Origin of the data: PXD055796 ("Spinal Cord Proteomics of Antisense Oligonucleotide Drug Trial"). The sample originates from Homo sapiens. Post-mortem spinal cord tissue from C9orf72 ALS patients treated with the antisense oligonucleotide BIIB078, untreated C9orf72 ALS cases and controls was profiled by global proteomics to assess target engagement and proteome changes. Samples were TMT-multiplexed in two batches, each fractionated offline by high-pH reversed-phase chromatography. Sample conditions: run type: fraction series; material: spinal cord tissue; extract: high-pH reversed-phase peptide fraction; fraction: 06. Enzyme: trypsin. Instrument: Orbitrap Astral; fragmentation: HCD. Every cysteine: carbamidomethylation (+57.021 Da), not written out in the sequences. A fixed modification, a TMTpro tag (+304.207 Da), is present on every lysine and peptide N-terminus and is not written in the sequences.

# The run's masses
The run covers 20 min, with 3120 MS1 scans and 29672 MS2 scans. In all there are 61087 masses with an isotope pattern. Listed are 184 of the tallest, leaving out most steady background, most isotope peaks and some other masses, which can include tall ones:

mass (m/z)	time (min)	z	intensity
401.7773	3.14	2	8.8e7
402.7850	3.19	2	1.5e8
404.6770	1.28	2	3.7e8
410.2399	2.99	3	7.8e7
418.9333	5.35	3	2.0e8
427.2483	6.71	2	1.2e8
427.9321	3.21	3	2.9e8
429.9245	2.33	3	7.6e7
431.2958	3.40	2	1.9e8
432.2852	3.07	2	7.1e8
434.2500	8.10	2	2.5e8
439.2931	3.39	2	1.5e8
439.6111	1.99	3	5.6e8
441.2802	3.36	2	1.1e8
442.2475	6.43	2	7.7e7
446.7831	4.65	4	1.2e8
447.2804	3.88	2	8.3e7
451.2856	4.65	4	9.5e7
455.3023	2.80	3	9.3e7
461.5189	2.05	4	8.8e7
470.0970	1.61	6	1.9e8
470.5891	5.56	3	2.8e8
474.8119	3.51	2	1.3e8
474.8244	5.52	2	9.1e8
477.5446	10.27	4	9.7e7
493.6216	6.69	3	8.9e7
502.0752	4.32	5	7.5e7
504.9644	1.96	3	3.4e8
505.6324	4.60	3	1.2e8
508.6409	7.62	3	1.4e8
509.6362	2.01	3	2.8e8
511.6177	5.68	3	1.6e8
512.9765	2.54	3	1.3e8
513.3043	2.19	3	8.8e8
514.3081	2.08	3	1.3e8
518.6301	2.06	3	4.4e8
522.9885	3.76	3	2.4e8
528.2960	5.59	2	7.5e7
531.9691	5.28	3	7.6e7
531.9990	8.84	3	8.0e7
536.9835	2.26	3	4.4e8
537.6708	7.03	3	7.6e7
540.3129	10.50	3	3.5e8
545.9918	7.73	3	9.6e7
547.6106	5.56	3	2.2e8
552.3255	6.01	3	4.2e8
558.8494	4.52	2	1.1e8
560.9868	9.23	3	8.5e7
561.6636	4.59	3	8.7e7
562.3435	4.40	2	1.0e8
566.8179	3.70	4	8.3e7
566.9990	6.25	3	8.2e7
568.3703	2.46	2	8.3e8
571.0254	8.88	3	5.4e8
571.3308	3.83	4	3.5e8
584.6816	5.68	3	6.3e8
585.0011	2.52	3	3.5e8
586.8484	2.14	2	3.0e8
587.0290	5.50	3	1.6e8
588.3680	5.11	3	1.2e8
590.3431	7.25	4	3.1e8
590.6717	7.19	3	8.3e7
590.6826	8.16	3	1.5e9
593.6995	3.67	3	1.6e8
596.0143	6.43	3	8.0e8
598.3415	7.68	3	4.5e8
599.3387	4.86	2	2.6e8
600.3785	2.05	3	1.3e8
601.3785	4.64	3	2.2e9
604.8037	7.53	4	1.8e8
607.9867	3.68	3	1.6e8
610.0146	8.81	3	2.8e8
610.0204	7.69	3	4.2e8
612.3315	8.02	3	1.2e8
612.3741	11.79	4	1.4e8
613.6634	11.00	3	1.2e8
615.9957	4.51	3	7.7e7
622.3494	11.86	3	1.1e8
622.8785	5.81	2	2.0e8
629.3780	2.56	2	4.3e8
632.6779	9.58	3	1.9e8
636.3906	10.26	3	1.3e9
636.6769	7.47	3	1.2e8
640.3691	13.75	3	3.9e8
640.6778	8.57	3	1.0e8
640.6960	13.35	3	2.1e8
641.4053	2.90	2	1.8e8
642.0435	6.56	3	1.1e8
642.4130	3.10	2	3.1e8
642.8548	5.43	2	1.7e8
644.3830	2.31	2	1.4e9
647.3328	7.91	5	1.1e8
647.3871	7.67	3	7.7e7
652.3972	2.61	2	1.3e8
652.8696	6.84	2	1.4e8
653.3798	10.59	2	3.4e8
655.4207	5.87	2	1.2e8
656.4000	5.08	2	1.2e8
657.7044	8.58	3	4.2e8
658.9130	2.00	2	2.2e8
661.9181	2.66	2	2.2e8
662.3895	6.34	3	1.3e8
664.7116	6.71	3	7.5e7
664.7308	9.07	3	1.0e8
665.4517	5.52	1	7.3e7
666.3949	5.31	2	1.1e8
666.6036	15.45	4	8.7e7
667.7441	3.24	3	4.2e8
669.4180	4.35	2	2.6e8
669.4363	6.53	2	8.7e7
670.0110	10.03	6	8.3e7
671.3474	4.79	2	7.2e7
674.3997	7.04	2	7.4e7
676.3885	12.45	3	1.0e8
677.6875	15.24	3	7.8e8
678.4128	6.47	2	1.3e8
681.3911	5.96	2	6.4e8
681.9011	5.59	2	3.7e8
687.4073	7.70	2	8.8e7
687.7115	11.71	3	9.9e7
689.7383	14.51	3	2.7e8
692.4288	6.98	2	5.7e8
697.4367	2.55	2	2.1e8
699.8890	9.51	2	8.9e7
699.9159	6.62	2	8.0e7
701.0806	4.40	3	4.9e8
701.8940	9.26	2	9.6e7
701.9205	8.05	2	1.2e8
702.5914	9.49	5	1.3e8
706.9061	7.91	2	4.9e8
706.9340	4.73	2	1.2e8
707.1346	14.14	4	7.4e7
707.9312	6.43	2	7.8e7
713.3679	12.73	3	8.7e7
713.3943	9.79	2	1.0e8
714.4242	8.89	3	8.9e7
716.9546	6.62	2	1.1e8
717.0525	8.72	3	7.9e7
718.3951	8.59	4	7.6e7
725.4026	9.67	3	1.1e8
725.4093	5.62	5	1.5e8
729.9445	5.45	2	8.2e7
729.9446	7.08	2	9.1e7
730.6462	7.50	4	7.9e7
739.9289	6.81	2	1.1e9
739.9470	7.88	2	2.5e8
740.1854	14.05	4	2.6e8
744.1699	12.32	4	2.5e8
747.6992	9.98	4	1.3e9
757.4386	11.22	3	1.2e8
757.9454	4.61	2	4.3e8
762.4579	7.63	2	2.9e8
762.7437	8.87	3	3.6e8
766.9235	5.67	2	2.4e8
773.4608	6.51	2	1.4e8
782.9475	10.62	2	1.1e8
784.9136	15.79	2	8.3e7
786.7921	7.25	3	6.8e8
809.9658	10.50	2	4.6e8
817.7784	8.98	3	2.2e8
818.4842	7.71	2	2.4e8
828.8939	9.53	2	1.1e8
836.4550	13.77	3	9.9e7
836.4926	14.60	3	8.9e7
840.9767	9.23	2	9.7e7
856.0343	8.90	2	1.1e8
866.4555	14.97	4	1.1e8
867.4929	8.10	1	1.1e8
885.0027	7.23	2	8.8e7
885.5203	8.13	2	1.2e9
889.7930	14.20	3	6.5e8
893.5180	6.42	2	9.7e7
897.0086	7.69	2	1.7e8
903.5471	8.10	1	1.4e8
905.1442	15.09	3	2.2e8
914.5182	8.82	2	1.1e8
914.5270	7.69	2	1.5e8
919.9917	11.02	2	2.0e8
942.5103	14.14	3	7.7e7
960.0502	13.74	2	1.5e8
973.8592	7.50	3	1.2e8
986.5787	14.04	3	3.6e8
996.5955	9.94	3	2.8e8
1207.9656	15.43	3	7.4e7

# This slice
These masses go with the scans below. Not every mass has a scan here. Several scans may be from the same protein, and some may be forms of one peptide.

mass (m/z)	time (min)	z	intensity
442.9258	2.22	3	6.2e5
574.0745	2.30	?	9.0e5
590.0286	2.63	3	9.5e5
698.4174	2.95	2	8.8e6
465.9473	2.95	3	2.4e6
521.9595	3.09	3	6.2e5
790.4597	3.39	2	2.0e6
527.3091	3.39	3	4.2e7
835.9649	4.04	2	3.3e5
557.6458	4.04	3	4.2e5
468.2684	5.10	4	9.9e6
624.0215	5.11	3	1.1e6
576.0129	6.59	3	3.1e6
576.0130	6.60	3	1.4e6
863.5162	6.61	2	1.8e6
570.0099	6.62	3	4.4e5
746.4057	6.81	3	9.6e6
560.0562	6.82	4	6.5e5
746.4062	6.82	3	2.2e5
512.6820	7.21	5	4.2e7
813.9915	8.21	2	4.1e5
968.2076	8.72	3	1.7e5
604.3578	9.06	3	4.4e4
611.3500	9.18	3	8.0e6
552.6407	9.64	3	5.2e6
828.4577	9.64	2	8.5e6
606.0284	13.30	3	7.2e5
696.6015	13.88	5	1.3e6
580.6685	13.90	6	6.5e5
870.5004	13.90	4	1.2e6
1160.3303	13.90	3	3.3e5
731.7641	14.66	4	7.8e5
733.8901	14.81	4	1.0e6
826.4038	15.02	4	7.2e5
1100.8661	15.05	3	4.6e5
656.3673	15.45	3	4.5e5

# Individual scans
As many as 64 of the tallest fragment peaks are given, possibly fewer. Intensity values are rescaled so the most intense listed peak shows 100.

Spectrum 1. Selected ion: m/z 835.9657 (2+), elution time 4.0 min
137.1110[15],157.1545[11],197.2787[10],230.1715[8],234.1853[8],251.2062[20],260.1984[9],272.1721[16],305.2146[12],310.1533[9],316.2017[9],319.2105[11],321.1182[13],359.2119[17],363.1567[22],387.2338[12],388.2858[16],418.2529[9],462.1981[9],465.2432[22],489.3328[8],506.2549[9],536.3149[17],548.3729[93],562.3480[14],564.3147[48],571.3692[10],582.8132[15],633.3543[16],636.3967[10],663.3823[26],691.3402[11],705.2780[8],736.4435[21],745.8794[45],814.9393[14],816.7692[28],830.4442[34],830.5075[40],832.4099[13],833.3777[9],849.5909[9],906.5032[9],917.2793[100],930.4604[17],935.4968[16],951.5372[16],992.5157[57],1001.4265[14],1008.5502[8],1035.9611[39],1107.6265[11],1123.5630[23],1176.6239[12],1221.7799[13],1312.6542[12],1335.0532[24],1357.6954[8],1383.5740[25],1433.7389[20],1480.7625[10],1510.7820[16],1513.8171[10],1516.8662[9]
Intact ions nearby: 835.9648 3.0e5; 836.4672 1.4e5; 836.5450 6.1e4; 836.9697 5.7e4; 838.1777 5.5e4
Matches:
  CVVGSQGMPK (99%)
From: T-complex protein 1 subunit alpha (TCP1, P17987)
Fragment annotation: {"548.3729": "y2", "992.5157": "b7", "564.3147": "b2", "663.3823": "b3", "1123.5630": "b8", "465.2432": "b1", "736.4435": "y4", "536.3149": "a2", "935.4968": "b6", "951.5372": "y6", "305.2146": "whole tag", "1107.6265": "y8", "1008.5502": "y7"}

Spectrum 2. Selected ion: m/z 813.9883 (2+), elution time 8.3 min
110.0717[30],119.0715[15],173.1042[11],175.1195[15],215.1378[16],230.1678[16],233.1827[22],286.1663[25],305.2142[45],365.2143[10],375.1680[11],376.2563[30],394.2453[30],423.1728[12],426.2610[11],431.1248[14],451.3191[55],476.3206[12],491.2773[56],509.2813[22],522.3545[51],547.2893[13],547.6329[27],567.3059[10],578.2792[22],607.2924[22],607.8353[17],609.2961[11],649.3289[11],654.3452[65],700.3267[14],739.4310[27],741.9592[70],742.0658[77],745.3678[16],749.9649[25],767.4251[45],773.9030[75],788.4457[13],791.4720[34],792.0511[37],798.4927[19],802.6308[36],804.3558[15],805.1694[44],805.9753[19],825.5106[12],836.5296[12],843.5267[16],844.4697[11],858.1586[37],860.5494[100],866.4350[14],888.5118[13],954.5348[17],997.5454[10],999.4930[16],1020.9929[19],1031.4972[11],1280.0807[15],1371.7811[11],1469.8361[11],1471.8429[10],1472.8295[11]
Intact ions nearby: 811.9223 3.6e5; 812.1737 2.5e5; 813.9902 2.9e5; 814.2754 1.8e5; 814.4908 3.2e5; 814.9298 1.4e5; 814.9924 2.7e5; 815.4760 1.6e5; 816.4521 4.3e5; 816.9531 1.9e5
Matches:
  ADYIPQLAK (99%)
From: Glutaminase kidney isoform, mitochondrial (GLS, O94925)
Fragment annotation: {"860.5494": "y5", "654.3452": "b3", "491.2773": "b2", "451.3191": "y1", "522.3545": "y2", "305.2142": "whole tag", "767.4251": "b4", "376.2563": "b1", "739.4310": "a4", "843.5267": "y5-NH3"}

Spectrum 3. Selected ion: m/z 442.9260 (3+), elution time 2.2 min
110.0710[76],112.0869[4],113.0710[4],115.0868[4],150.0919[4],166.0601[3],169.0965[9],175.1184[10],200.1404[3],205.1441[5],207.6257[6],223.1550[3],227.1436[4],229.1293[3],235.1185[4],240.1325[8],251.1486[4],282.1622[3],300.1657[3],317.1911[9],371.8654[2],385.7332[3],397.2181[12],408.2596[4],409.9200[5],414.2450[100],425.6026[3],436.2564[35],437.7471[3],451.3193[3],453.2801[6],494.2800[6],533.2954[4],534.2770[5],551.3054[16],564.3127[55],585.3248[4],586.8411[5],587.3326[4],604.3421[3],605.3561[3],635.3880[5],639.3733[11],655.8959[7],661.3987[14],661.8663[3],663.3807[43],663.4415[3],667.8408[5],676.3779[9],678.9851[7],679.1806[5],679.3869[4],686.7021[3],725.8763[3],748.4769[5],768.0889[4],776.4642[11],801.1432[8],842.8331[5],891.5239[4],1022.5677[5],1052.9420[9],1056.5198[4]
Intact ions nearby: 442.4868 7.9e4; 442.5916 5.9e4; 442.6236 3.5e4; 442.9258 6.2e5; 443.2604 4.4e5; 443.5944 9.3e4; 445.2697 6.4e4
Matches:
  MQVLHPAAR (99%)
From: T-complex protein 1 subunit delta (CCT4, P50991)
Fragment annotation: {"414.2450": "y4", "110.0710": "immonium H", "564.3127": "b2", "663.3807": "b3", "436.2564": "b1", "551.3054": "y5", "397.2181": "y4-NH3", "776.4642": "b4", "175.1184": "y1", "317.1911": "y3", "169.0965": "int PA", "240.1325": "int PAA", "207.6257": "y4^2+", "635.3880": "a3", "534.2770": "y5-NH3", "235.1185": "int HP", "251.1486": "int LH", "408.2596": "a1", "112.0869": "immonium R-NH3", "891.5239": "y8", "437.7471": "y8-NH3^2+", "223.1550": "int LH-CO", "300.1657": "y3-NH3", "229.1293": "y2-NH3"}

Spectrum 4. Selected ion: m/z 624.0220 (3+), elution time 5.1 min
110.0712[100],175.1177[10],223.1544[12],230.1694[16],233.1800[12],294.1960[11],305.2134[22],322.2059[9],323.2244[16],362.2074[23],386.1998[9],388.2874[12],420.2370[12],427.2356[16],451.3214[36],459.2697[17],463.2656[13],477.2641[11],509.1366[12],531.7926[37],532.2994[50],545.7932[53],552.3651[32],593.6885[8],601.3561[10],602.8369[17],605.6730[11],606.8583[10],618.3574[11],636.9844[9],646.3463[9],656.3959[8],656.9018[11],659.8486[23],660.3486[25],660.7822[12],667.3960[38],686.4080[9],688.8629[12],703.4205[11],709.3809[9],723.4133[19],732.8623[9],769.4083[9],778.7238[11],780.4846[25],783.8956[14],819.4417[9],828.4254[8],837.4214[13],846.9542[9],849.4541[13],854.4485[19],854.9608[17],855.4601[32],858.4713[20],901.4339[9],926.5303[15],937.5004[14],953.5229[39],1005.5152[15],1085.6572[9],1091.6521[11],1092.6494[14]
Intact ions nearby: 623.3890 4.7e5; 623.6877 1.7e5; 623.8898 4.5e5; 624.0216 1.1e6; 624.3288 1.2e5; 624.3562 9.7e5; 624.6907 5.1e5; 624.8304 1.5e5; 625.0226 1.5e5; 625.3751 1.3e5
Matches:
  RFDMVHIDTK (99%)
From: Disheveled-associated activator of morphogenesis 2 (DAAM2, Q86T65)
Fragment annotation: {"110.0712": "immonium H", "545.7932": "b6^2+", "953.5229": "b5", "667.3960": "y3", "451.3214": "y1", "552.3651": "y2", "660.3486": "b8^2+ isotope", "780.4846": "y4", "362.2074": "b3^2+", "659.8486": "b8^2+", "305.2134": "whole tag", "854.4485": "b4", "723.4133": "b3", "459.2697": "y5^2+", "837.4214": "b4-NH3", "618.3574": "p-NH3^3+", "477.2641": "b5^2+"}

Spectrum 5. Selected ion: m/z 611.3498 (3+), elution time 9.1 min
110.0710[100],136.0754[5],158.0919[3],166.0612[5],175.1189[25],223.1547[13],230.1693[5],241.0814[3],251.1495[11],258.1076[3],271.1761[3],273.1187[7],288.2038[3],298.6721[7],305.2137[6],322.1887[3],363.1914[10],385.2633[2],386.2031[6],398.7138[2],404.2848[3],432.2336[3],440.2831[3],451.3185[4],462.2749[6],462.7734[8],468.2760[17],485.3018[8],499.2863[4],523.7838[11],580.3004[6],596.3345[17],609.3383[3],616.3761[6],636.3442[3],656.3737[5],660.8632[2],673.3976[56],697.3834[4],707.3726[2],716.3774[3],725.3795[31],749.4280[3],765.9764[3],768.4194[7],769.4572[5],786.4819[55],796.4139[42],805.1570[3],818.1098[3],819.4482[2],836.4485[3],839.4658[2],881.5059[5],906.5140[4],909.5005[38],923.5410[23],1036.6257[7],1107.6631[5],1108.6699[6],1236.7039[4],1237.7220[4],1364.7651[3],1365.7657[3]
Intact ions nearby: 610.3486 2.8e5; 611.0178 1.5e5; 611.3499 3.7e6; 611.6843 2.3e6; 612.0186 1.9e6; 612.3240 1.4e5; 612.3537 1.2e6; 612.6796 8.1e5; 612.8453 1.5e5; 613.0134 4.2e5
Matches:
  YQEALHLGSQLLR (99%)
From: 26S proteasome non-ATPase regulatory subunit 11 (PSMD11, O00231)
Fragment annotation: {"110.0710": "immonium H", "673.3976": "y6", "786.4819": "y7", "796.4139": "b4", "909.5005": "b5", "725.3795": "b3", "175.1189": "y1", "923.5410": "y8", "596.3345": "b2", "468.2760": "b1", "223.1547": "int LH-CO", "251.1495": "int LH", "523.7838": "b6^2+", "1036.6257": "y9", "768.4194": "a4", "273.1187": "int GSQ", "386.2031": "int LGSQ", "305.2137": "whole tag", "462.2749": "y8^2+", "1108.6699": "y10 isotope", "616.3761": "y5", "769.4572": "y7-NH3", "881.5059": "a5", "1107.6631": "y10", "656.3737": "y6-NH3", "136.0754": "immonium Y", "697.3834": "a3", "1236.7039": "y11", "906.5140": "y8-NH3", "258.1076": "int QE", "271.1761": "y2-NH3", "288.2038": "y2", "1365.7657": "y12 isotope", "158.0919": "y1-NH3", "440.2831": "a1", "716.3774": "b10^2+", "322.1887": "int ALH", "1364.7651": "y12", "707.3726": "b3-H2O"}

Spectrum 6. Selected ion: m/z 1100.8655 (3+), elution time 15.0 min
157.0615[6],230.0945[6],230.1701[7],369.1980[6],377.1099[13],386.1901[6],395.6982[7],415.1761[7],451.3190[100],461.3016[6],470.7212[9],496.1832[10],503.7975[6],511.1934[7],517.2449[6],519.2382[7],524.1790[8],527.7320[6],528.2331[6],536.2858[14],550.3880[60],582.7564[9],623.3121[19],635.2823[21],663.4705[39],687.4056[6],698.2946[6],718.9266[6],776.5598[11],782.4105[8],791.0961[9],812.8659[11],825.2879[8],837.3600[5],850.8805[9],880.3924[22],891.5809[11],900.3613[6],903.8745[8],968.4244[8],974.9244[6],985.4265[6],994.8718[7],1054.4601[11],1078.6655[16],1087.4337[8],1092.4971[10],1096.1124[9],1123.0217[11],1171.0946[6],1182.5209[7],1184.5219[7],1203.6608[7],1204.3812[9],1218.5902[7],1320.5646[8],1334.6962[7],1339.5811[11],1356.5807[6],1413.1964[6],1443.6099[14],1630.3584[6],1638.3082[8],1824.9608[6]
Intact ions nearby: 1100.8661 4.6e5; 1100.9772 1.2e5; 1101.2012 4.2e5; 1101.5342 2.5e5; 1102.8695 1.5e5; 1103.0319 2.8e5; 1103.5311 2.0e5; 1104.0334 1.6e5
Matches:
  ACSPCSSQSSSSGICTDFWDLLVK (99%)
From: E3 ubiquitin-protein ligase HUWE1 (HUWE1, Q7Z6Z7)
Fragment annotation: {"451.3190": "y1", "550.3880": "y2", "663.4705": "y3", "880.3924": "b5", "623.3121": "b3", "1443.6099": "b11", "536.2858": "b2", "377.1099": "int CTD", "776.5598": "y4", "1054.4601": "b7", "891.5809": "y5", "524.1790": "int CTDF", "1182.5209": "b8", "1356.5807": "b10"}

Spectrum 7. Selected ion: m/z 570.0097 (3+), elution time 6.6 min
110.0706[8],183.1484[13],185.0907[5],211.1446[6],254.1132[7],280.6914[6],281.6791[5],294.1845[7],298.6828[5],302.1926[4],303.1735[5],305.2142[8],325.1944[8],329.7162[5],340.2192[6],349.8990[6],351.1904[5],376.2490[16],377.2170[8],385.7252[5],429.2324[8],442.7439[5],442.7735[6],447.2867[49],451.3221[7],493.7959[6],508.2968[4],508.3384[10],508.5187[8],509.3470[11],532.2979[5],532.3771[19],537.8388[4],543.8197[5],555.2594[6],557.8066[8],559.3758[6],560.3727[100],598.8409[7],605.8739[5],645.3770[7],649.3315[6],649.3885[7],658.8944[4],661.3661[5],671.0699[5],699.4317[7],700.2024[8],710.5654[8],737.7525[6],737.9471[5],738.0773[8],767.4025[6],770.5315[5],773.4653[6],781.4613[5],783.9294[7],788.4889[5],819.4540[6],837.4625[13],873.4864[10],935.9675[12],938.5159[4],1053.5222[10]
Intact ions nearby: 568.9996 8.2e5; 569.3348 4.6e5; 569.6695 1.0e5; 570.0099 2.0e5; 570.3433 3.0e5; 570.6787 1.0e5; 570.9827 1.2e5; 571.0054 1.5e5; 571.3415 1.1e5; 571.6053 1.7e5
Matches:
  AALPLTTSDT[Dehydrated]K (40%)
  AALPLTTSD[Dehydrated]TK (25%)
  AALPLTT[Dehydrated]SDTK (10%)
  AALPLTTS[Dehydrated]DTK (10%)
Same sequence; the site is what is uncertain.
From: E3 ubiquitin-protein ligase HUWE1 (HUWE1, Q7Z6Z7)
Fragment annotation for the first candidate: {"560.3727": "b3", "447.2867": "b2", "532.3771": "a3", "376.2490": "b1", "837.4625": "y5", "305.2142": "whole tag", "325.1944": "y3^2+", "451.3221": "y1", "649.3885": "y3", "819.4540": "y5-H2O", "938.5159": "y6"}

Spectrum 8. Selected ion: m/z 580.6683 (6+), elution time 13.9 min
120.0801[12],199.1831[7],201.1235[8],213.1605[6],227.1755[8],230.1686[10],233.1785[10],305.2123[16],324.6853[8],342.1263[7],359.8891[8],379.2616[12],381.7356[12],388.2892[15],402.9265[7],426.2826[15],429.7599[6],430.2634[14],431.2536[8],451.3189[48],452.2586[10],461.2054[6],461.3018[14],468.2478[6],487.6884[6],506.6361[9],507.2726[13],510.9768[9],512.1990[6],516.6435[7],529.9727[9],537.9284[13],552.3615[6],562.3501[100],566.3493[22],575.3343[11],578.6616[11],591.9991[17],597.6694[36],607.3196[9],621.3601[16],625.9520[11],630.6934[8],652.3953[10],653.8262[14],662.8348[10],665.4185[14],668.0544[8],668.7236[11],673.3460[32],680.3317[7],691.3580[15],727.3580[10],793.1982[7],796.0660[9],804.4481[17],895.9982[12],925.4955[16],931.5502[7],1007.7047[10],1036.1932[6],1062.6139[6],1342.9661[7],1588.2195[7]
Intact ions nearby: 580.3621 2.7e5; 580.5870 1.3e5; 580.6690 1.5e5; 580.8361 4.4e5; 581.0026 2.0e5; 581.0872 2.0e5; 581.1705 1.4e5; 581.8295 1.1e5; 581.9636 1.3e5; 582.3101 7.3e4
Matches:
  KFHGILDQGEGVLIIFDEPPVDK (90%)
From: 26S proteasome non-ATPase regulatory subunit 11 (PSMD11, O00231)
Fragment annotation: {"451.3189": "y1", "597.6694": "b11^3+", "566.3493": "y2", "305.2123": "whole tag", "430.2634": "y5^2+", "665.4185": "y3", "120.0801": "immonium F", "895.9982": "b11^2+", "381.7356": "y4^2+", "578.6616": "b10^3+", "630.6934": "b12^3+", "516.6435": "b8^3+", "342.1263": "int DEP"}

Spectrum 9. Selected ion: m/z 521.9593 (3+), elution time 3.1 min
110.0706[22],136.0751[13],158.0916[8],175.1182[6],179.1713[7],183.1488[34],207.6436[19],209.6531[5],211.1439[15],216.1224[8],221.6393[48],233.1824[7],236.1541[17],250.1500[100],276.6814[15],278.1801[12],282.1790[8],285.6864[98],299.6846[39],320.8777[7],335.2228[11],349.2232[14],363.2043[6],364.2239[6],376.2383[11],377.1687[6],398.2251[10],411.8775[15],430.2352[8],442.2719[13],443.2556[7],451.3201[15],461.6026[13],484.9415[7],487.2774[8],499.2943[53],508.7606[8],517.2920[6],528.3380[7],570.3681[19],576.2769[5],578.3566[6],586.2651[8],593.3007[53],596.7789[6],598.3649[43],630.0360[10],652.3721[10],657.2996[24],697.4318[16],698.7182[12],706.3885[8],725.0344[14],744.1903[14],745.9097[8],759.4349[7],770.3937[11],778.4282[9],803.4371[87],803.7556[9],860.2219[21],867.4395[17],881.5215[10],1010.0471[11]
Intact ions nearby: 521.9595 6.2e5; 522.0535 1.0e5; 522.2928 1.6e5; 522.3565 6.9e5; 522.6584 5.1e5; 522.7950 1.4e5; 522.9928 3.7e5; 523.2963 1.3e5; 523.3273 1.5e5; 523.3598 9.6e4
Matches:
  HGVVPLATYM[Oxidation]R (99%)
From: Large ribosomal subunit protein eL21 (RPL21, P46778)
Fragment annotation: {"250.1500": "b2^2+", "803.4371": "y7-CH4SO", "499.2943": "b2", "593.3007": "y5-CH4SO", "221.6393": "b1^2+", "598.3649": "b3", "299.6846": "b3^2+", "657.2996": "y5", "110.0706": "immonium H", "570.3681": "a3", "867.4395": "y7", "697.4318": "b4", "349.2232": "b4^2+", "136.0751": "immonium Y", "442.2719": "b1", "770.3937": "y6", "282.1790": "int PLA", "706.3885": "y6-CH4SO", "158.0916": "y1-NH3", "586.2651": "y4", "175.1182": "y1"}

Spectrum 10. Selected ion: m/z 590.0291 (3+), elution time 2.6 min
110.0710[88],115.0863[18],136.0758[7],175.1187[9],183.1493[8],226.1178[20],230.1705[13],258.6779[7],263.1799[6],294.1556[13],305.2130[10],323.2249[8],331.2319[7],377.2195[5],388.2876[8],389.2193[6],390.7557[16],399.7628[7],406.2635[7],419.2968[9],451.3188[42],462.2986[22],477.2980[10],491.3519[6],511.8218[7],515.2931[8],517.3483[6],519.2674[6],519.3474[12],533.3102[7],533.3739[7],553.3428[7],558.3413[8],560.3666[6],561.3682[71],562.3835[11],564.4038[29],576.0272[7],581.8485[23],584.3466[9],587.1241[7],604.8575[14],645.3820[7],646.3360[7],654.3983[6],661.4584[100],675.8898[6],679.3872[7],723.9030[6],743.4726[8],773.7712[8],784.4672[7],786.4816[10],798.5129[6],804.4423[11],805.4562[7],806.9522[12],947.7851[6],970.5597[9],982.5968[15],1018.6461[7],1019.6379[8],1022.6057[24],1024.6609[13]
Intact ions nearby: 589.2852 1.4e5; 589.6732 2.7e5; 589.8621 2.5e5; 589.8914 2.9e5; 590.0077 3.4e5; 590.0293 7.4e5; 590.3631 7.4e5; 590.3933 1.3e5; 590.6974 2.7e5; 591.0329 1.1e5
Matches:
  R[Deamidated]VPQPSHPLK (90%)
From: Disheveled-associated activator of morphogenesis 2 (DAAM2, Q86T65)
Fragment annotation: {"661.4584": "y3", "110.0710": "immonium H", "561.3682": "b2", "451.3188": "y1", "564.4038": "y2", "462.2986": "b1", "226.1178": "int PQ", "982.5968": "y6", "305.2130": "whole tag", "786.4816": "b4", "970.5597": "b6", "584.3466": "p-NH3^3+", "331.2319": "y3^2+", "533.3739": "a2", "645.3820": "y9-NH3^2+", "399.7628": "y4^2+", "798.5129": "y4"}

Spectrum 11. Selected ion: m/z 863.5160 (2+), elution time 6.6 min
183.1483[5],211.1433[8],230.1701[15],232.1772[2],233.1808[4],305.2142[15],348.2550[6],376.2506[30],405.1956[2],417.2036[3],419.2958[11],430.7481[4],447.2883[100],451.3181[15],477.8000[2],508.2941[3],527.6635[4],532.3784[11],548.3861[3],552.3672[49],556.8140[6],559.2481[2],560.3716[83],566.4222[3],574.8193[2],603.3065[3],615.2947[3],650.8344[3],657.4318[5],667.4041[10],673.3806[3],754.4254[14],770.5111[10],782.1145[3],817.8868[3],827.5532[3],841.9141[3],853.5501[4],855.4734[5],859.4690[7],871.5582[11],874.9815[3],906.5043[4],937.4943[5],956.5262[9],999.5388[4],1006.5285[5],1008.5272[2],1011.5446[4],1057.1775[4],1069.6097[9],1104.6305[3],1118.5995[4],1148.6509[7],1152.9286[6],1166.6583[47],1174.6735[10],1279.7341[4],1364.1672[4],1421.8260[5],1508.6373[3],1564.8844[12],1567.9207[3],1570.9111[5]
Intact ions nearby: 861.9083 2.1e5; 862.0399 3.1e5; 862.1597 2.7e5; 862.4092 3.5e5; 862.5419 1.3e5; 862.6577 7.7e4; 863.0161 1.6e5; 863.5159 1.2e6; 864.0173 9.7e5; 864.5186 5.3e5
Matches:
  AALPLTTSDTK (99%)
From: E3 ubiquitin-protein ligase HUWE1 (HUWE1, Q7Z6Z7)
Fragment annotation: {"447.2883": "b2", "560.3716": "b3", "552.3672": "y2", "1166.6583": "y8", "376.2506": "b1", "305.2142": "whole tag", "451.3181": "y1", "754.4254": "y4", "419.2958": "a2", "532.3784": "a3", "871.5582": "b6", "770.5111": "b5", "1174.6735": "b9", "667.4041": "y3", "956.5262": "y6", "1069.6097": "y7", "211.1433": "int LP", "1148.6509": "y8-H2O", "348.2550": "a1", "183.1483": "int LP-CO", "855.4734": "y5", "657.4318": "b4", "1279.7341": "y9", "853.5501": "b6-H2O", "615.2947": "int PLTTSD", "574.8193": "y8-H2O^2+"}

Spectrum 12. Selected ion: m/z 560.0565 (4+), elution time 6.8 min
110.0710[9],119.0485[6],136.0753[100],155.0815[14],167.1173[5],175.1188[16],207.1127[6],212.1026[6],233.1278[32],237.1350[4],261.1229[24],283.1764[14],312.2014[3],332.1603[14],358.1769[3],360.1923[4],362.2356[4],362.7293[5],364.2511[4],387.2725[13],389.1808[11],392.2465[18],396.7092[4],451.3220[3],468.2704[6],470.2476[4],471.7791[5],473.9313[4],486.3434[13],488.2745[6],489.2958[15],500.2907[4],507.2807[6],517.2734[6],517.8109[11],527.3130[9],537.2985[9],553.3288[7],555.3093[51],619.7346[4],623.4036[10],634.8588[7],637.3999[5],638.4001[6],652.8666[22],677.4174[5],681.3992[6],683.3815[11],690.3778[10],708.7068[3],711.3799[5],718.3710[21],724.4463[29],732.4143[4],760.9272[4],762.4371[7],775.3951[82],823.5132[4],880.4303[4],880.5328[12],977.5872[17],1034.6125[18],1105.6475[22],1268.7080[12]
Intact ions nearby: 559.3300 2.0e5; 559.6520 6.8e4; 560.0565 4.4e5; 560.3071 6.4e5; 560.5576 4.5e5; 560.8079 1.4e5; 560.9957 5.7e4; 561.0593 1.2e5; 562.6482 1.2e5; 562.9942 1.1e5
Matches:
  SYYGPPYAGPGVTHVIVR (99%)
From: Pleckstrin homology domain-containing family B member 1 (PLEKHB1, Q9UF11)
Fragment annotation: {"136.0753": "immonium Y", "775.3951": "b4", "555.3093": "b2", "233.1278": "int PY-CO", "724.4463": "y6", "261.1229": "int PY", "1105.6475": "y11", "718.3710": "b3", "392.2465": "b1", "1034.6125": "y10", "977.5872": "y9", "175.1188": "y1", "489.2958": "y9^2+", "332.1603": "int PYA", "155.0815": "int GP", "387.2725": "y3", "486.3434": "y4", "880.5328": "y8", "1268.7080": "y12", "517.8109": "y10^2+", "683.3815": "y13^2+", "389.1808": "int PYAG", "623.4036": "y5", "690.3778": "a3", "110.0710": "immonium H", "527.3130": "a2", "537.2985": "b2-H2O", "634.8588": "y12^2+", "553.3288": "y11^2+", "212.1026": "int GPG", "507.2807": "y15^3+", "488.2745": "y14^3+", "362.7293": "y6^2+", "364.2511": "a1", "237.1350": "int HV", "823.5132": "y7", "358.1769": "int PPY", "312.2014": "y5^2+"}

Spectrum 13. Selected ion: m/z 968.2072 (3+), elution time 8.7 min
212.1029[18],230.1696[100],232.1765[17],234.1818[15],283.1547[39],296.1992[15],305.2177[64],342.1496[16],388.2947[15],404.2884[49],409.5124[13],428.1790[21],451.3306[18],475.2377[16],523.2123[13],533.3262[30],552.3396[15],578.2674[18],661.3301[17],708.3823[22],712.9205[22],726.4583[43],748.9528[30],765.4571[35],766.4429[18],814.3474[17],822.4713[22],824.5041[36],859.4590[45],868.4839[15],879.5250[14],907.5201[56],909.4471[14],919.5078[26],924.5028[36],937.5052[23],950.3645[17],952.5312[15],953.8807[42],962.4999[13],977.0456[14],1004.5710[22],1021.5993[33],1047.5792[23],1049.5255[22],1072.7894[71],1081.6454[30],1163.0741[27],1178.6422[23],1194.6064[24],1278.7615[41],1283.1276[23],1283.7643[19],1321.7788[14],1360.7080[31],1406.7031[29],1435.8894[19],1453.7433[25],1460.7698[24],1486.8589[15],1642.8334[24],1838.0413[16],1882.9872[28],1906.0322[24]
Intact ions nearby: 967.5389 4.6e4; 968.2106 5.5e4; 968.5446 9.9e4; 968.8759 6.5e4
Matches:
  VEFN[Deamidated]IRKPNEGADGQWK selected as M+1 (50%)
  VEFNIRKPN[Deamidated]EGADGQWK selected as M+1 (40%)
From: SERPINE1 mRNA-binding protein 1 (SERBP1, Q8NC51)
Fragment annotation for the first candidate: {"404.2884": "b1", "765.4571": "y3", "533.3262": "b2", "748.9528": "b7^2+", "919.5078": "y11^2+", "1194.6064": "y8", "1047.5792": "b6-NH3", "937.5052": "y5", "822.4713": "y4"}

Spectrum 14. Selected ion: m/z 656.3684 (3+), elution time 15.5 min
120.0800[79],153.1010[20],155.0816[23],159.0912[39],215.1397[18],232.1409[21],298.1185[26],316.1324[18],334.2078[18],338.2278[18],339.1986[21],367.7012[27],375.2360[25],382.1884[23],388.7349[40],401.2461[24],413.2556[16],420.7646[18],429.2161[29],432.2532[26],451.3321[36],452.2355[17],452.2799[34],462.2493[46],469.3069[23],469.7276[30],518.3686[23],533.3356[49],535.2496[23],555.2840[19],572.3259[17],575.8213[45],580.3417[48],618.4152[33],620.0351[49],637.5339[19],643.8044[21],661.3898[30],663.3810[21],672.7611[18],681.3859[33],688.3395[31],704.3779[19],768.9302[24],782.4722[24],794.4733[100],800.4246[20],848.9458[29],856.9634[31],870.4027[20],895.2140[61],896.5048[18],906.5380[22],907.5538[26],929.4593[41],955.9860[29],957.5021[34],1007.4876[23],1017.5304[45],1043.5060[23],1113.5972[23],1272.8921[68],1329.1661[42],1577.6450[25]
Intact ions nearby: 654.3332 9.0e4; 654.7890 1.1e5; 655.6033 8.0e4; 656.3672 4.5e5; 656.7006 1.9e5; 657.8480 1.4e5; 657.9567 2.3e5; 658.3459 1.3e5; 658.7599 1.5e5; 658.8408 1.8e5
Matches:
  FQTLLNELDR[Deamidated]SLGR (35%)
  FQTLLN[Deamidated]ELDRSLGR (10%)
Same sequence; the site is what is uncertain.
From: Disheveled-associated activator of morphogenesis 2 (DAAM2, Q86T65), if the peptide is right
Fragment annotation for the first candidate: {"794.4733": "b4", "120.0800": "immonium F", "580.3417": "b2", "929.4593": "y8-NH3", "452.2799": "b1", "681.3859": "b3", "432.2532": "y4", "907.5538": "b5", "1043.5060": "y9-NH3", "663.3810": "b3-H2O", "232.1409": "y2", "800.4246": "y7-NH3", "704.3779": "y6", "572.3259": "y5-NH3"}

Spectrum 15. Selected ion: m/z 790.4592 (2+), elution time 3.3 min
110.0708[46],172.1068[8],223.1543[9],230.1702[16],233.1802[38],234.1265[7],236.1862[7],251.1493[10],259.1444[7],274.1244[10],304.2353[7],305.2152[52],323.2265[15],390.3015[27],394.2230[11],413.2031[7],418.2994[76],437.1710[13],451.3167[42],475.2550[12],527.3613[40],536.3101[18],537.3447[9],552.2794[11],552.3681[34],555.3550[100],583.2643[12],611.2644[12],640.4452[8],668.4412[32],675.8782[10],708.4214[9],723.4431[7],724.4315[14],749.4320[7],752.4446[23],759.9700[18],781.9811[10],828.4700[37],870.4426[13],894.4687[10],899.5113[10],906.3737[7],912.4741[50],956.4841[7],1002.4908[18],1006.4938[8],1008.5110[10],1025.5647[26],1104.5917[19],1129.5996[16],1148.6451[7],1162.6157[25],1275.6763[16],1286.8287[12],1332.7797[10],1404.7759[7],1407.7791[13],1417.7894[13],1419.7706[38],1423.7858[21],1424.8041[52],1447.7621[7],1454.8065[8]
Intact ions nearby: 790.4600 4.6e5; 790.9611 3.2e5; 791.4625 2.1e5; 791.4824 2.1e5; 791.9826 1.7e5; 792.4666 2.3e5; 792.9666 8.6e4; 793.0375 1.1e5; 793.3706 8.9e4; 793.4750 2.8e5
Matches:
  LHLCAETK (99%)
From: Pleckstrin homology domain-containing family B member 1 (PLEKHB1, Q9UF11)
Fragment annotation: {"555.3550": "b2", "418.2994": "b1", "305.2152": "whole tag", "912.4741": "y5", "110.0708": "immonium H", "451.3167": "y1", "527.3613": "a2", "828.4700": "b4", "552.3681": "y2", "668.4412": "b3", "390.3015": "a1", "1025.5647": "y6", "1162.6157": "y7", "752.4446": "y4", "1129.5996": "b7", "899.5113": "b5", "251.1493": "int HL", "894.4687": "y5-H2O", "223.1543": "int HL-CO", "537.3447": "b2-H2O", "640.4452": "a3"}

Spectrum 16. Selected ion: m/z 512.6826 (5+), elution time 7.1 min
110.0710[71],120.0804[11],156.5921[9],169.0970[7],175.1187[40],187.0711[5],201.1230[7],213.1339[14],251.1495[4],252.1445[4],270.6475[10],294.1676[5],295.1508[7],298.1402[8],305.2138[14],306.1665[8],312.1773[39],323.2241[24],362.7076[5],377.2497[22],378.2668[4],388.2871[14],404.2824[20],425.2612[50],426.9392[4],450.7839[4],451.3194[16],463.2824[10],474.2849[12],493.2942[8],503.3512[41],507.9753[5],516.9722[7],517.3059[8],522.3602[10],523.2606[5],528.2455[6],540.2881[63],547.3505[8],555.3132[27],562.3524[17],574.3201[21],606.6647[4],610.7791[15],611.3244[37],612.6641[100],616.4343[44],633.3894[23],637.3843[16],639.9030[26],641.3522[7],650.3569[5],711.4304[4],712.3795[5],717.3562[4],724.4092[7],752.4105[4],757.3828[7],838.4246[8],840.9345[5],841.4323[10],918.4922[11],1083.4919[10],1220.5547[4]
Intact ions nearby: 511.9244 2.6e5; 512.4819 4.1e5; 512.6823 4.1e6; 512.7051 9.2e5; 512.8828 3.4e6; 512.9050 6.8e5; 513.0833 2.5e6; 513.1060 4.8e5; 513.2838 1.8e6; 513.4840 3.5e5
Matches:
  VANEAEFILSRQRAEDIHR selected as M+1 (75%)
From: Lipopolysaccharide-responsive and beige-like anchor protein (LRBA, P50851), if the peptide is right
Fragment annotation: {"110.0710": "immonium H", "540.2881": "y4", "425.2612": "y3", "175.1187": "y1", "312.1773": "y2", "404.2824": "b1", "213.1339": "y3^2+", "305.2138": "whole tag", "120.0804": "immonium F", "918.4922": "b6", "270.6475": "y4^2+", "156.5921": "y2^2+", "295.1508": "y2-NH3", "294.1676": "y2-H2O", "523.2606": "y4-NH3"}

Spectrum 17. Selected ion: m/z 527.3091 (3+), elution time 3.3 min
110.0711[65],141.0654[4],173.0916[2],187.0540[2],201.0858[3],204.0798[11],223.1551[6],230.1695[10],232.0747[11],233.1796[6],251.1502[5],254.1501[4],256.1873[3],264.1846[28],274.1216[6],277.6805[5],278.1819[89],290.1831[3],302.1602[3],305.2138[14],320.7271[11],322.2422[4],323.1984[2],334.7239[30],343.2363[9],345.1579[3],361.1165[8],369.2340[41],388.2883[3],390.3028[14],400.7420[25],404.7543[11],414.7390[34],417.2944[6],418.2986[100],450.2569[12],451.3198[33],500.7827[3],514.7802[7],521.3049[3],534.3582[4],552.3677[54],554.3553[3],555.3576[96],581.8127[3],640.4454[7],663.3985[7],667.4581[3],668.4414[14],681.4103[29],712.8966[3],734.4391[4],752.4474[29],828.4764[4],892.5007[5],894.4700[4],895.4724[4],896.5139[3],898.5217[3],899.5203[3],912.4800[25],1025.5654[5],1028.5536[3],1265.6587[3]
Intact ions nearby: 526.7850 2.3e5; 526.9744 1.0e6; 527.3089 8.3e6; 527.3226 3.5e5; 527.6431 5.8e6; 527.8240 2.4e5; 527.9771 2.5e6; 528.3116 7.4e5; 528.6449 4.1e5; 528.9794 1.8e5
The same neutral mass as scan 15, at another charge and at about the same time. The peaks in common include that scan's b2, b3, b4, y1, y2, y4, y5 and y6.
Matches:
  LHLCAETK (99%)
From: Pleckstrin homology domain-containing family B member 1 (PLEKHB1, Q9UF11)
Fragment annotation: {"418.2986": "b1", "555.3576": "b2", "278.1819": "b2^2+", "110.0711": "immonium H", "552.3677": "y2", "414.7390": "b4^2+", "451.3198": "y1", "334.7239": "b3^2+", "752.4474": "y4", "681.4103": "y3", "912.4800": "y5", "668.4414": "b3", "305.2138": "whole tag", "390.3028": "a1", "450.2569": "b5^2+", "232.0747": "int CA", "204.0798": "int CA-CO", "361.1165": "int CAE", "663.3985": "y3-H2O", "514.7802": "b6^2+", "640.4454": "a3", "274.1216": "int LC", "223.1551": "int HL-CO", "251.1502": "int HL", "1025.5654": "y6", "895.4724": "y5-H2O isotope", "894.4700": "y5-H2O", "534.3582": "y2-H2O", "734.4391": "y4-H2O", "828.4764": "b4", "581.8127": "y7^2+", "1028.5536": "b6", "521.3049": "p-H2O^3+", "345.1579": "int LCA", "201.0858": "int AE", "173.0916": "int AE-CO"}

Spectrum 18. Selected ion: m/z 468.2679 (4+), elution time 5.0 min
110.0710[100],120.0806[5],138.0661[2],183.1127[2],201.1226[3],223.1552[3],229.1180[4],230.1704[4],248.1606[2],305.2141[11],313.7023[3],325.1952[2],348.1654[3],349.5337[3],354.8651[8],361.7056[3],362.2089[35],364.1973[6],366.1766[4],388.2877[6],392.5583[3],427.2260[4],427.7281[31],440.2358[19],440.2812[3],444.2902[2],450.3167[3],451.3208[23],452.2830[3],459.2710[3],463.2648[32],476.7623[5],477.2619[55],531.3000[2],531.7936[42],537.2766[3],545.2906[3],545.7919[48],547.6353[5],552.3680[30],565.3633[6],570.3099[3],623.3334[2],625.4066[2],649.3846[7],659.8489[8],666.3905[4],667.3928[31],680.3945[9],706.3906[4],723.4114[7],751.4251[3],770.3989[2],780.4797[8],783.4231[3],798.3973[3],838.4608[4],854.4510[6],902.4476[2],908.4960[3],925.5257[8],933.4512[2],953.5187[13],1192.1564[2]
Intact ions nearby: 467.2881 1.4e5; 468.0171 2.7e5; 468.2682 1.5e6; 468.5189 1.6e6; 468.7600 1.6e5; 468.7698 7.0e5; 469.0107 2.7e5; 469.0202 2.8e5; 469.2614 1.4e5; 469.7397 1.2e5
Same neutral mass as scan 4, at another charge and at about the same time. Recurring here: that scan's b5^2+, b6^2+, b8^2+, y1, y2, y3, y4 and y5^2+.
Matches:
  RFDMVHIDTK (99%)
From: Disheveled-associated activator of morphogenesis 2 (DAAM2, Q86T65)
Fragment annotation: {"110.0710": "immonium H", "477.2619": "b5^2+", "545.7919": "b6^2+", "362.2089": "b3^2+", "427.7281": "b4^2+", "667.3928": "y3", "552.3680": "y2", "451.3208": "y1", "440.2358": "b8^3+", "953.5187": "b5", "305.2141": "whole tag", "925.5257": "a5", "659.8489": "b8^2+", "780.4797": "y4", "723.4114": "b3", "649.3846": "y3-H2O", "854.4510": "b4", "364.1973": "b6^3+", "120.0806": "immonium F", "229.1180": "int ID", "366.1766": "int HID", "706.3906": "b3-NH3", "459.2710": "y5^2+", "537.2766": "b6-NH3^2+", "201.1226": "int ID-CO", "325.1952": "y3-H2O^2+", "623.3334": "y8-NH3^2+"}

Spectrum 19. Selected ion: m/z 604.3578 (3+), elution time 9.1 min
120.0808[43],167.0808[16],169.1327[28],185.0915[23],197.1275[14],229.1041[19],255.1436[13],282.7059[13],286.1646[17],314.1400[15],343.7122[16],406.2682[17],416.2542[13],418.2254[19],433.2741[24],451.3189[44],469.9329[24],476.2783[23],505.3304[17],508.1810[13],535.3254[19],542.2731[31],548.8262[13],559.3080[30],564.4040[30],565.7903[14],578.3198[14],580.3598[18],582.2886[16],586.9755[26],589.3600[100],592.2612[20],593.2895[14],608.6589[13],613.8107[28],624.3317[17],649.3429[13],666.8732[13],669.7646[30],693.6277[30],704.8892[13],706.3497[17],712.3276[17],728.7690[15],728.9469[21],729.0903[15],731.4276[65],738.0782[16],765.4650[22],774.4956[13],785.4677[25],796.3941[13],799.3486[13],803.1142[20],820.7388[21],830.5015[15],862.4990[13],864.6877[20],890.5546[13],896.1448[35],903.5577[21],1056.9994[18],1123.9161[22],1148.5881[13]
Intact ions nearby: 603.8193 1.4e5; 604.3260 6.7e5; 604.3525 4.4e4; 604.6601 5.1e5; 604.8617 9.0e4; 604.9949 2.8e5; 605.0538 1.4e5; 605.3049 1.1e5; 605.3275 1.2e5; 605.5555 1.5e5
Matches:
  GGGLPMTTEVLK (90%)
From: Pleckstrin homology domain-containing family A member 2 (PLEKHA2, Q9HB19)
Fragment annotation: {"589.3600": "b4", "451.3189": "y1", "564.4040": "y2", "476.2783": "b3", "774.4956": "y4-H2O", "282.7059": "y2^2+", "1148.5881": "b9"}

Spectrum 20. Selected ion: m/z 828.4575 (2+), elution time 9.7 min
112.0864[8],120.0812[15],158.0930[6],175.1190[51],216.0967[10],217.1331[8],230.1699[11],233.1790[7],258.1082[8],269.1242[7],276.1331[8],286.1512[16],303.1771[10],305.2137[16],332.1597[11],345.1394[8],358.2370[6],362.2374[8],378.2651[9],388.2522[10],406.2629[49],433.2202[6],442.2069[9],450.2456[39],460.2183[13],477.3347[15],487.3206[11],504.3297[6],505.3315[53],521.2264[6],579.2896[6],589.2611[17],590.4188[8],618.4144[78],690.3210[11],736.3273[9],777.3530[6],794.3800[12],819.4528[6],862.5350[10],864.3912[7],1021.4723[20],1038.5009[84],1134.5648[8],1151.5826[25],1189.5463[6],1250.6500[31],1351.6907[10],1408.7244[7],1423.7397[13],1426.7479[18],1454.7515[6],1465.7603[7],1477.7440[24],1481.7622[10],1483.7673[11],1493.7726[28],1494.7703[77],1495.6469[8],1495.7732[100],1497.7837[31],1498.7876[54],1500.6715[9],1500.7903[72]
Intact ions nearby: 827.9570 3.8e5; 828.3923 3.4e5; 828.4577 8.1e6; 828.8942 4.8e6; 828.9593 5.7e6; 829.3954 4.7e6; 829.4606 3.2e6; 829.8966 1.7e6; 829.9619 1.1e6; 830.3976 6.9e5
Matches:
  TVLPFSQEFQR (99%)
From: Cytoplasmic FMR1-interacting protein 1 (CYFIP1, Q7L576)
Fragment annotation: {"1038.5009": "y8", "618.4144": "b3", "505.3315": "b2", "175.1190": "y1", "406.2629": "b1", "450.2456": "y3", "1250.6500": "y10", "1151.5826": "y9", "1021.4723": "y8-NH3", "589.2611": "int PFSQE", "305.2137": "whole tag", "286.1512": "y2-NH3", "477.3347": "a2", "120.0812": "immonium F", "460.2183": "int PFSQ", "794.3800": "y6", "332.1597": "int PFS", "487.3206": "b2-H2O", "690.3210": "y5-NH3", "862.5350": "b5", "303.1771": "y2", "216.0967": "int SQ", "378.2651": "a1", "736.3273": "int PFSQEF", "345.1394": "int SQE", "112.0864": "immonium R-NH3", "276.1331": "int FQ", "1134.5648": "y9-NH3", "590.4188": "a3", "258.1082": "int QE", "433.2202": "y3-NH3", "158.0930": "y1-NH3", "777.3530": "y6-NH3", "819.4528": "p-H2O^2+", "579.2896": "y4"}

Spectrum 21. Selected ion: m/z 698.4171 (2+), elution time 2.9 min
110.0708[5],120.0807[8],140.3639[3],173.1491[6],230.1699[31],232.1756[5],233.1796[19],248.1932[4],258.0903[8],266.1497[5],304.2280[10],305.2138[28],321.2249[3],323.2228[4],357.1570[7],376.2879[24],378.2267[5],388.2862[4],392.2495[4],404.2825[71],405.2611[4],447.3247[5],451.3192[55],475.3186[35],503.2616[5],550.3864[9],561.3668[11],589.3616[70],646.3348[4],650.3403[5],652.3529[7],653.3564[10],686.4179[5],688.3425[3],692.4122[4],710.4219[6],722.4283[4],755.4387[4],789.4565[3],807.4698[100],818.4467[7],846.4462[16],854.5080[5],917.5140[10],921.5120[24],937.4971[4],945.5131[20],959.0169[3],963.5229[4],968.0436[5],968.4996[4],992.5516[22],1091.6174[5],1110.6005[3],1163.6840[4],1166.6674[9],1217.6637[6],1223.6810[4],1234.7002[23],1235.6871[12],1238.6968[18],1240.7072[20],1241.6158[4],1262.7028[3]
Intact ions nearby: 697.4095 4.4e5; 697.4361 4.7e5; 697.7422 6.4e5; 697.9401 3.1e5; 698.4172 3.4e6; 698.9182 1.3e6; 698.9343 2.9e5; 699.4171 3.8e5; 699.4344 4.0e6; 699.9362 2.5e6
Matches:
  VANPCVK (99%)
From: Antithrombin-III (SERPINC1, P01008)
Fragment annotation: {"807.4698": "y4", "404.2825": "b1", "589.3616": "b3", "451.3192": "y1", "475.3186": "b2", "305.2138": "whole tag", "921.5120": "y5", "376.2879": "a1", "992.5516": "y6", "945.5131": "b6", "846.4462": "b5", "561.3668": "a3", "917.5140": "a6", "550.3864": "y2", "258.0903": "int PC", "818.4467": "a5", "357.1570": "int PCV", "710.4219": "y3", "447.3247": "a2", "686.4179": "b4", "692.4122": "y3-H2O", "789.4565": "y4-H2O"}

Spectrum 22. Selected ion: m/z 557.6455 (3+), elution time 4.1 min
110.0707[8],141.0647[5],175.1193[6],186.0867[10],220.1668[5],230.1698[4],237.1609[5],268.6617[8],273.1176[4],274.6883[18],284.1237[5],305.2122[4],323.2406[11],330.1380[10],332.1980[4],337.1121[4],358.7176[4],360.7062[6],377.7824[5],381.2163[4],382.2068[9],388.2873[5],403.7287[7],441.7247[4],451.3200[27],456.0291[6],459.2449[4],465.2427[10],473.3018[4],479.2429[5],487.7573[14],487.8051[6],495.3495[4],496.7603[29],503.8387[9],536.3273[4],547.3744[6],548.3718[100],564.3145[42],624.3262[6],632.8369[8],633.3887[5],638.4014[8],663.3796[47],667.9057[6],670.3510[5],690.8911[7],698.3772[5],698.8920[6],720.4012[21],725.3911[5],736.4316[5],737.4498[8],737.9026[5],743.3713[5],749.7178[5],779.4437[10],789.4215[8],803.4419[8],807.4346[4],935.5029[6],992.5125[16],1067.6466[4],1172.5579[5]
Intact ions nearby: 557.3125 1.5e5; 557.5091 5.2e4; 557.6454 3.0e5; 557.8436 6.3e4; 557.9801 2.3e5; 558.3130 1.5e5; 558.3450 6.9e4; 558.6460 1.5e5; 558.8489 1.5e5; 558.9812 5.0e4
The same neutral mass as scan 1, in a different charge state and at about the same time. Recurring here: that scan's b1, b2, b3, b6, b7, y2 and y4.
Matches:
  CVVGSQGMPK (99%)
From: T-complex protein 1 subunit alpha (TCP1, P17987)
Fragment annotation: {"548.3718": "y2", "663.3796": "b3", "564.3145": "b2", "451.3200": "y1", "720.4012": "b4", "274.6883": "y2^2+", "992.5125": "b7", "465.2427": "b1", "186.0867": "int QG", "330.1380": "int GSQG", "779.4437": "a5", "789.4215": "b5-H2O", "935.5029": "b6", "736.4316": "y4", "807.4346": "b5", "305.2122": "whole tag", "273.1176": "int GSQ"}

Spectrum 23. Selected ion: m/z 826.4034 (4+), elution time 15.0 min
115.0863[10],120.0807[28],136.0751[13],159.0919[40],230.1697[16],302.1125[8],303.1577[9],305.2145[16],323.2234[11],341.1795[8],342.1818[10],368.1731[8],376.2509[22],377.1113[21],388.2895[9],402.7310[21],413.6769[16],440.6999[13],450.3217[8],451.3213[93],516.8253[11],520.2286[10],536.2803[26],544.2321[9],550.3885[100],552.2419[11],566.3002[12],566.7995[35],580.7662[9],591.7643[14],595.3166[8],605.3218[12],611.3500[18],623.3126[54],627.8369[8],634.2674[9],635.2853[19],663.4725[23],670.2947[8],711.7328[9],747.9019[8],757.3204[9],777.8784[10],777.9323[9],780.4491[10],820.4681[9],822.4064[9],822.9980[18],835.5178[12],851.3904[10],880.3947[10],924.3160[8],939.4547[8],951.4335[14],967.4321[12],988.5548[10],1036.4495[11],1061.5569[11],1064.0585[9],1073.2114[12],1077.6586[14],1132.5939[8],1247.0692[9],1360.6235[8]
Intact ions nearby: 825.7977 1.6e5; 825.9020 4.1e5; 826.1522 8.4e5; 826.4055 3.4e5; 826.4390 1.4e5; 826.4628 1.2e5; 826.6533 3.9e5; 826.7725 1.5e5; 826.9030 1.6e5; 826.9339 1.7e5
Matches:
  ACSPCSSQSSSSGICTDFWDLLVK selected as M+2 (90%)
From: E3 ubiquitin-protein ligase HUWE1 (HUWE1, Q7Z6Z7)
Fragment annotation: {"550.3885": "y2", "451.3213": "y1", "623.3126": "b3", "159.0919": "immonium W", "120.0807": "immonium F", "536.2803": "b2", "663.4725": "y3", "376.2509": "b1", "377.1113": "int CTD", "305.2145": "whole tag", "1077.6586": "y6", "967.4321": "b6", "1036.4495": "b7-H2O", "880.3947": "b5", "302.1125": "int WD", "595.3166": "a3"}

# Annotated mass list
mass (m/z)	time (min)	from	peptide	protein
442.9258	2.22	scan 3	MQVLHPAAR	CCT4
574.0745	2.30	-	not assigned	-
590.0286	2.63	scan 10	R[Deamidated]VPQPSHPLK	DAAM2
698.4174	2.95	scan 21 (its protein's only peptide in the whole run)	VANPCVK	SERPINC1 (rests on one peptide)
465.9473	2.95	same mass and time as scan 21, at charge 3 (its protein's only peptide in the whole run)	VANPCVK	SERPINC1 (rests on one peptide)
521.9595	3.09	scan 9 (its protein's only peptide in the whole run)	HGVVPLATYM[Oxidation]R	RPL21 (rests on one peptide)
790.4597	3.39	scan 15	LHLCAETK	PLEKHB1
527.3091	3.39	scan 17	LHLCAETK	PLEKHB1
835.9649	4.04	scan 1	CVVGSQGMPK	TCP1
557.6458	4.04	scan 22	CVVGSQGMPK	TCP1
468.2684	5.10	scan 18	RFDMVHIDTK	DAAM2
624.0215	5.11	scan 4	RFDMVHIDTK	DAAM2
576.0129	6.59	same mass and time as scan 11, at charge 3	AALPLTTSDTK	HUWE1
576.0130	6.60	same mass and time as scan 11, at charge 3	AALPLTTSDTK	HUWE1
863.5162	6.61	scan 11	AALPLTTSDTK	HUWE1
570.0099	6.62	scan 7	AALPLTTSDT[Dehydrated]K (site uncertain)	HUWE1
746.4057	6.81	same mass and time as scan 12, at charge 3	SYYGPPYAGPGVTHVIVR	PLEKHB1
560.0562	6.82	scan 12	SYYGPPYAGPGVTHVIVR	PLEKHB1
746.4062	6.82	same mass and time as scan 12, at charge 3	SYYGPPYAGPGVTHVIVR	PLEKHB1
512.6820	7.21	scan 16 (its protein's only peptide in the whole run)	VANEAEFILSRQRAEDIHR selected as M+1 (uncertain)	LRBA, if the peptide is right (rests on one peptide)
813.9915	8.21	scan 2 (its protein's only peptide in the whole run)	ADYIPQLAK	GLS (rests on one peptide)
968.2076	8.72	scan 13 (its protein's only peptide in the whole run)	VEFN[Deamidated]IRKPNEGADGQWK selected as M+1 (uncertain)	SERBP1 (rests on one peptide)
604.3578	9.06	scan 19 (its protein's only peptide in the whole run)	GGGLPMTTEVLK	PLEKHA2 (rests on one peptide)
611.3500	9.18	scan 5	YQEALHLGSQLLR	PSMD11
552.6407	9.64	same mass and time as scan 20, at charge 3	TVLPFSQEFQR	CYFIP1
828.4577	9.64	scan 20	TVLPFSQEFQR	CYFIP1
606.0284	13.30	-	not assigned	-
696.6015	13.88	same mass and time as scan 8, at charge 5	KFHGILDQGEGVLIIFDEPPVDK	PSMD11
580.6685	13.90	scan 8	KFHGILDQGEGVLIIFDEPPVDK	PSMD11
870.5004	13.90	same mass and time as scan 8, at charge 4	KFHGILDQGEGVLIIFDEPPVDK	PSMD11
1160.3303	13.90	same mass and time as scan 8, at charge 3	KFHGILDQGEGVLIIFDEPPVDK	PSMD11
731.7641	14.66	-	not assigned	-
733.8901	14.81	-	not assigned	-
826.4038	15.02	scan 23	ACSPCSSQSSSSGICTDFWDLLVK selected as M+2	HUWE1
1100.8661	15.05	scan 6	ACSPCSSQSSSSGICTDFWDLLVK	HUWE1
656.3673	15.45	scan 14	FQTLLNELDR[Deamidated]SLGR (only a guess)	DAAM2, if the peptide is right

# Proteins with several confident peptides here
- Scans 4, 10 and 18: 2 peptides of Disheveled-associated activator of morphogenesis 2 (DAAM2, Q86T65). These scans cover residues 345-354 and 597-606 of its 1068 residues. Scan 14 may belong here too.
- Scans 5 and 8: 2 peptides of 26S proteasome non-ATPase regulatory subunit 11 (PSMD11, O00231). These scans cover residues 143-155 and 373-395 of its 422 residues.
- Scans 6, 7, 11 and 23: 2 peptides of E3 ubiquitin-protein ligase HUWE1 (HUWE1, Q7Z6Z7). These scans cover residues 1498-1508 and 3371-3394 of its 4374 residues.
- Scans 12, 15 and 17: 2 peptides of Pleckstrin homology domain-containing family B member 1 (PLEKHB1, Q9UF11). These scans cover residues 106-113 and 191-208 of its 243 residues.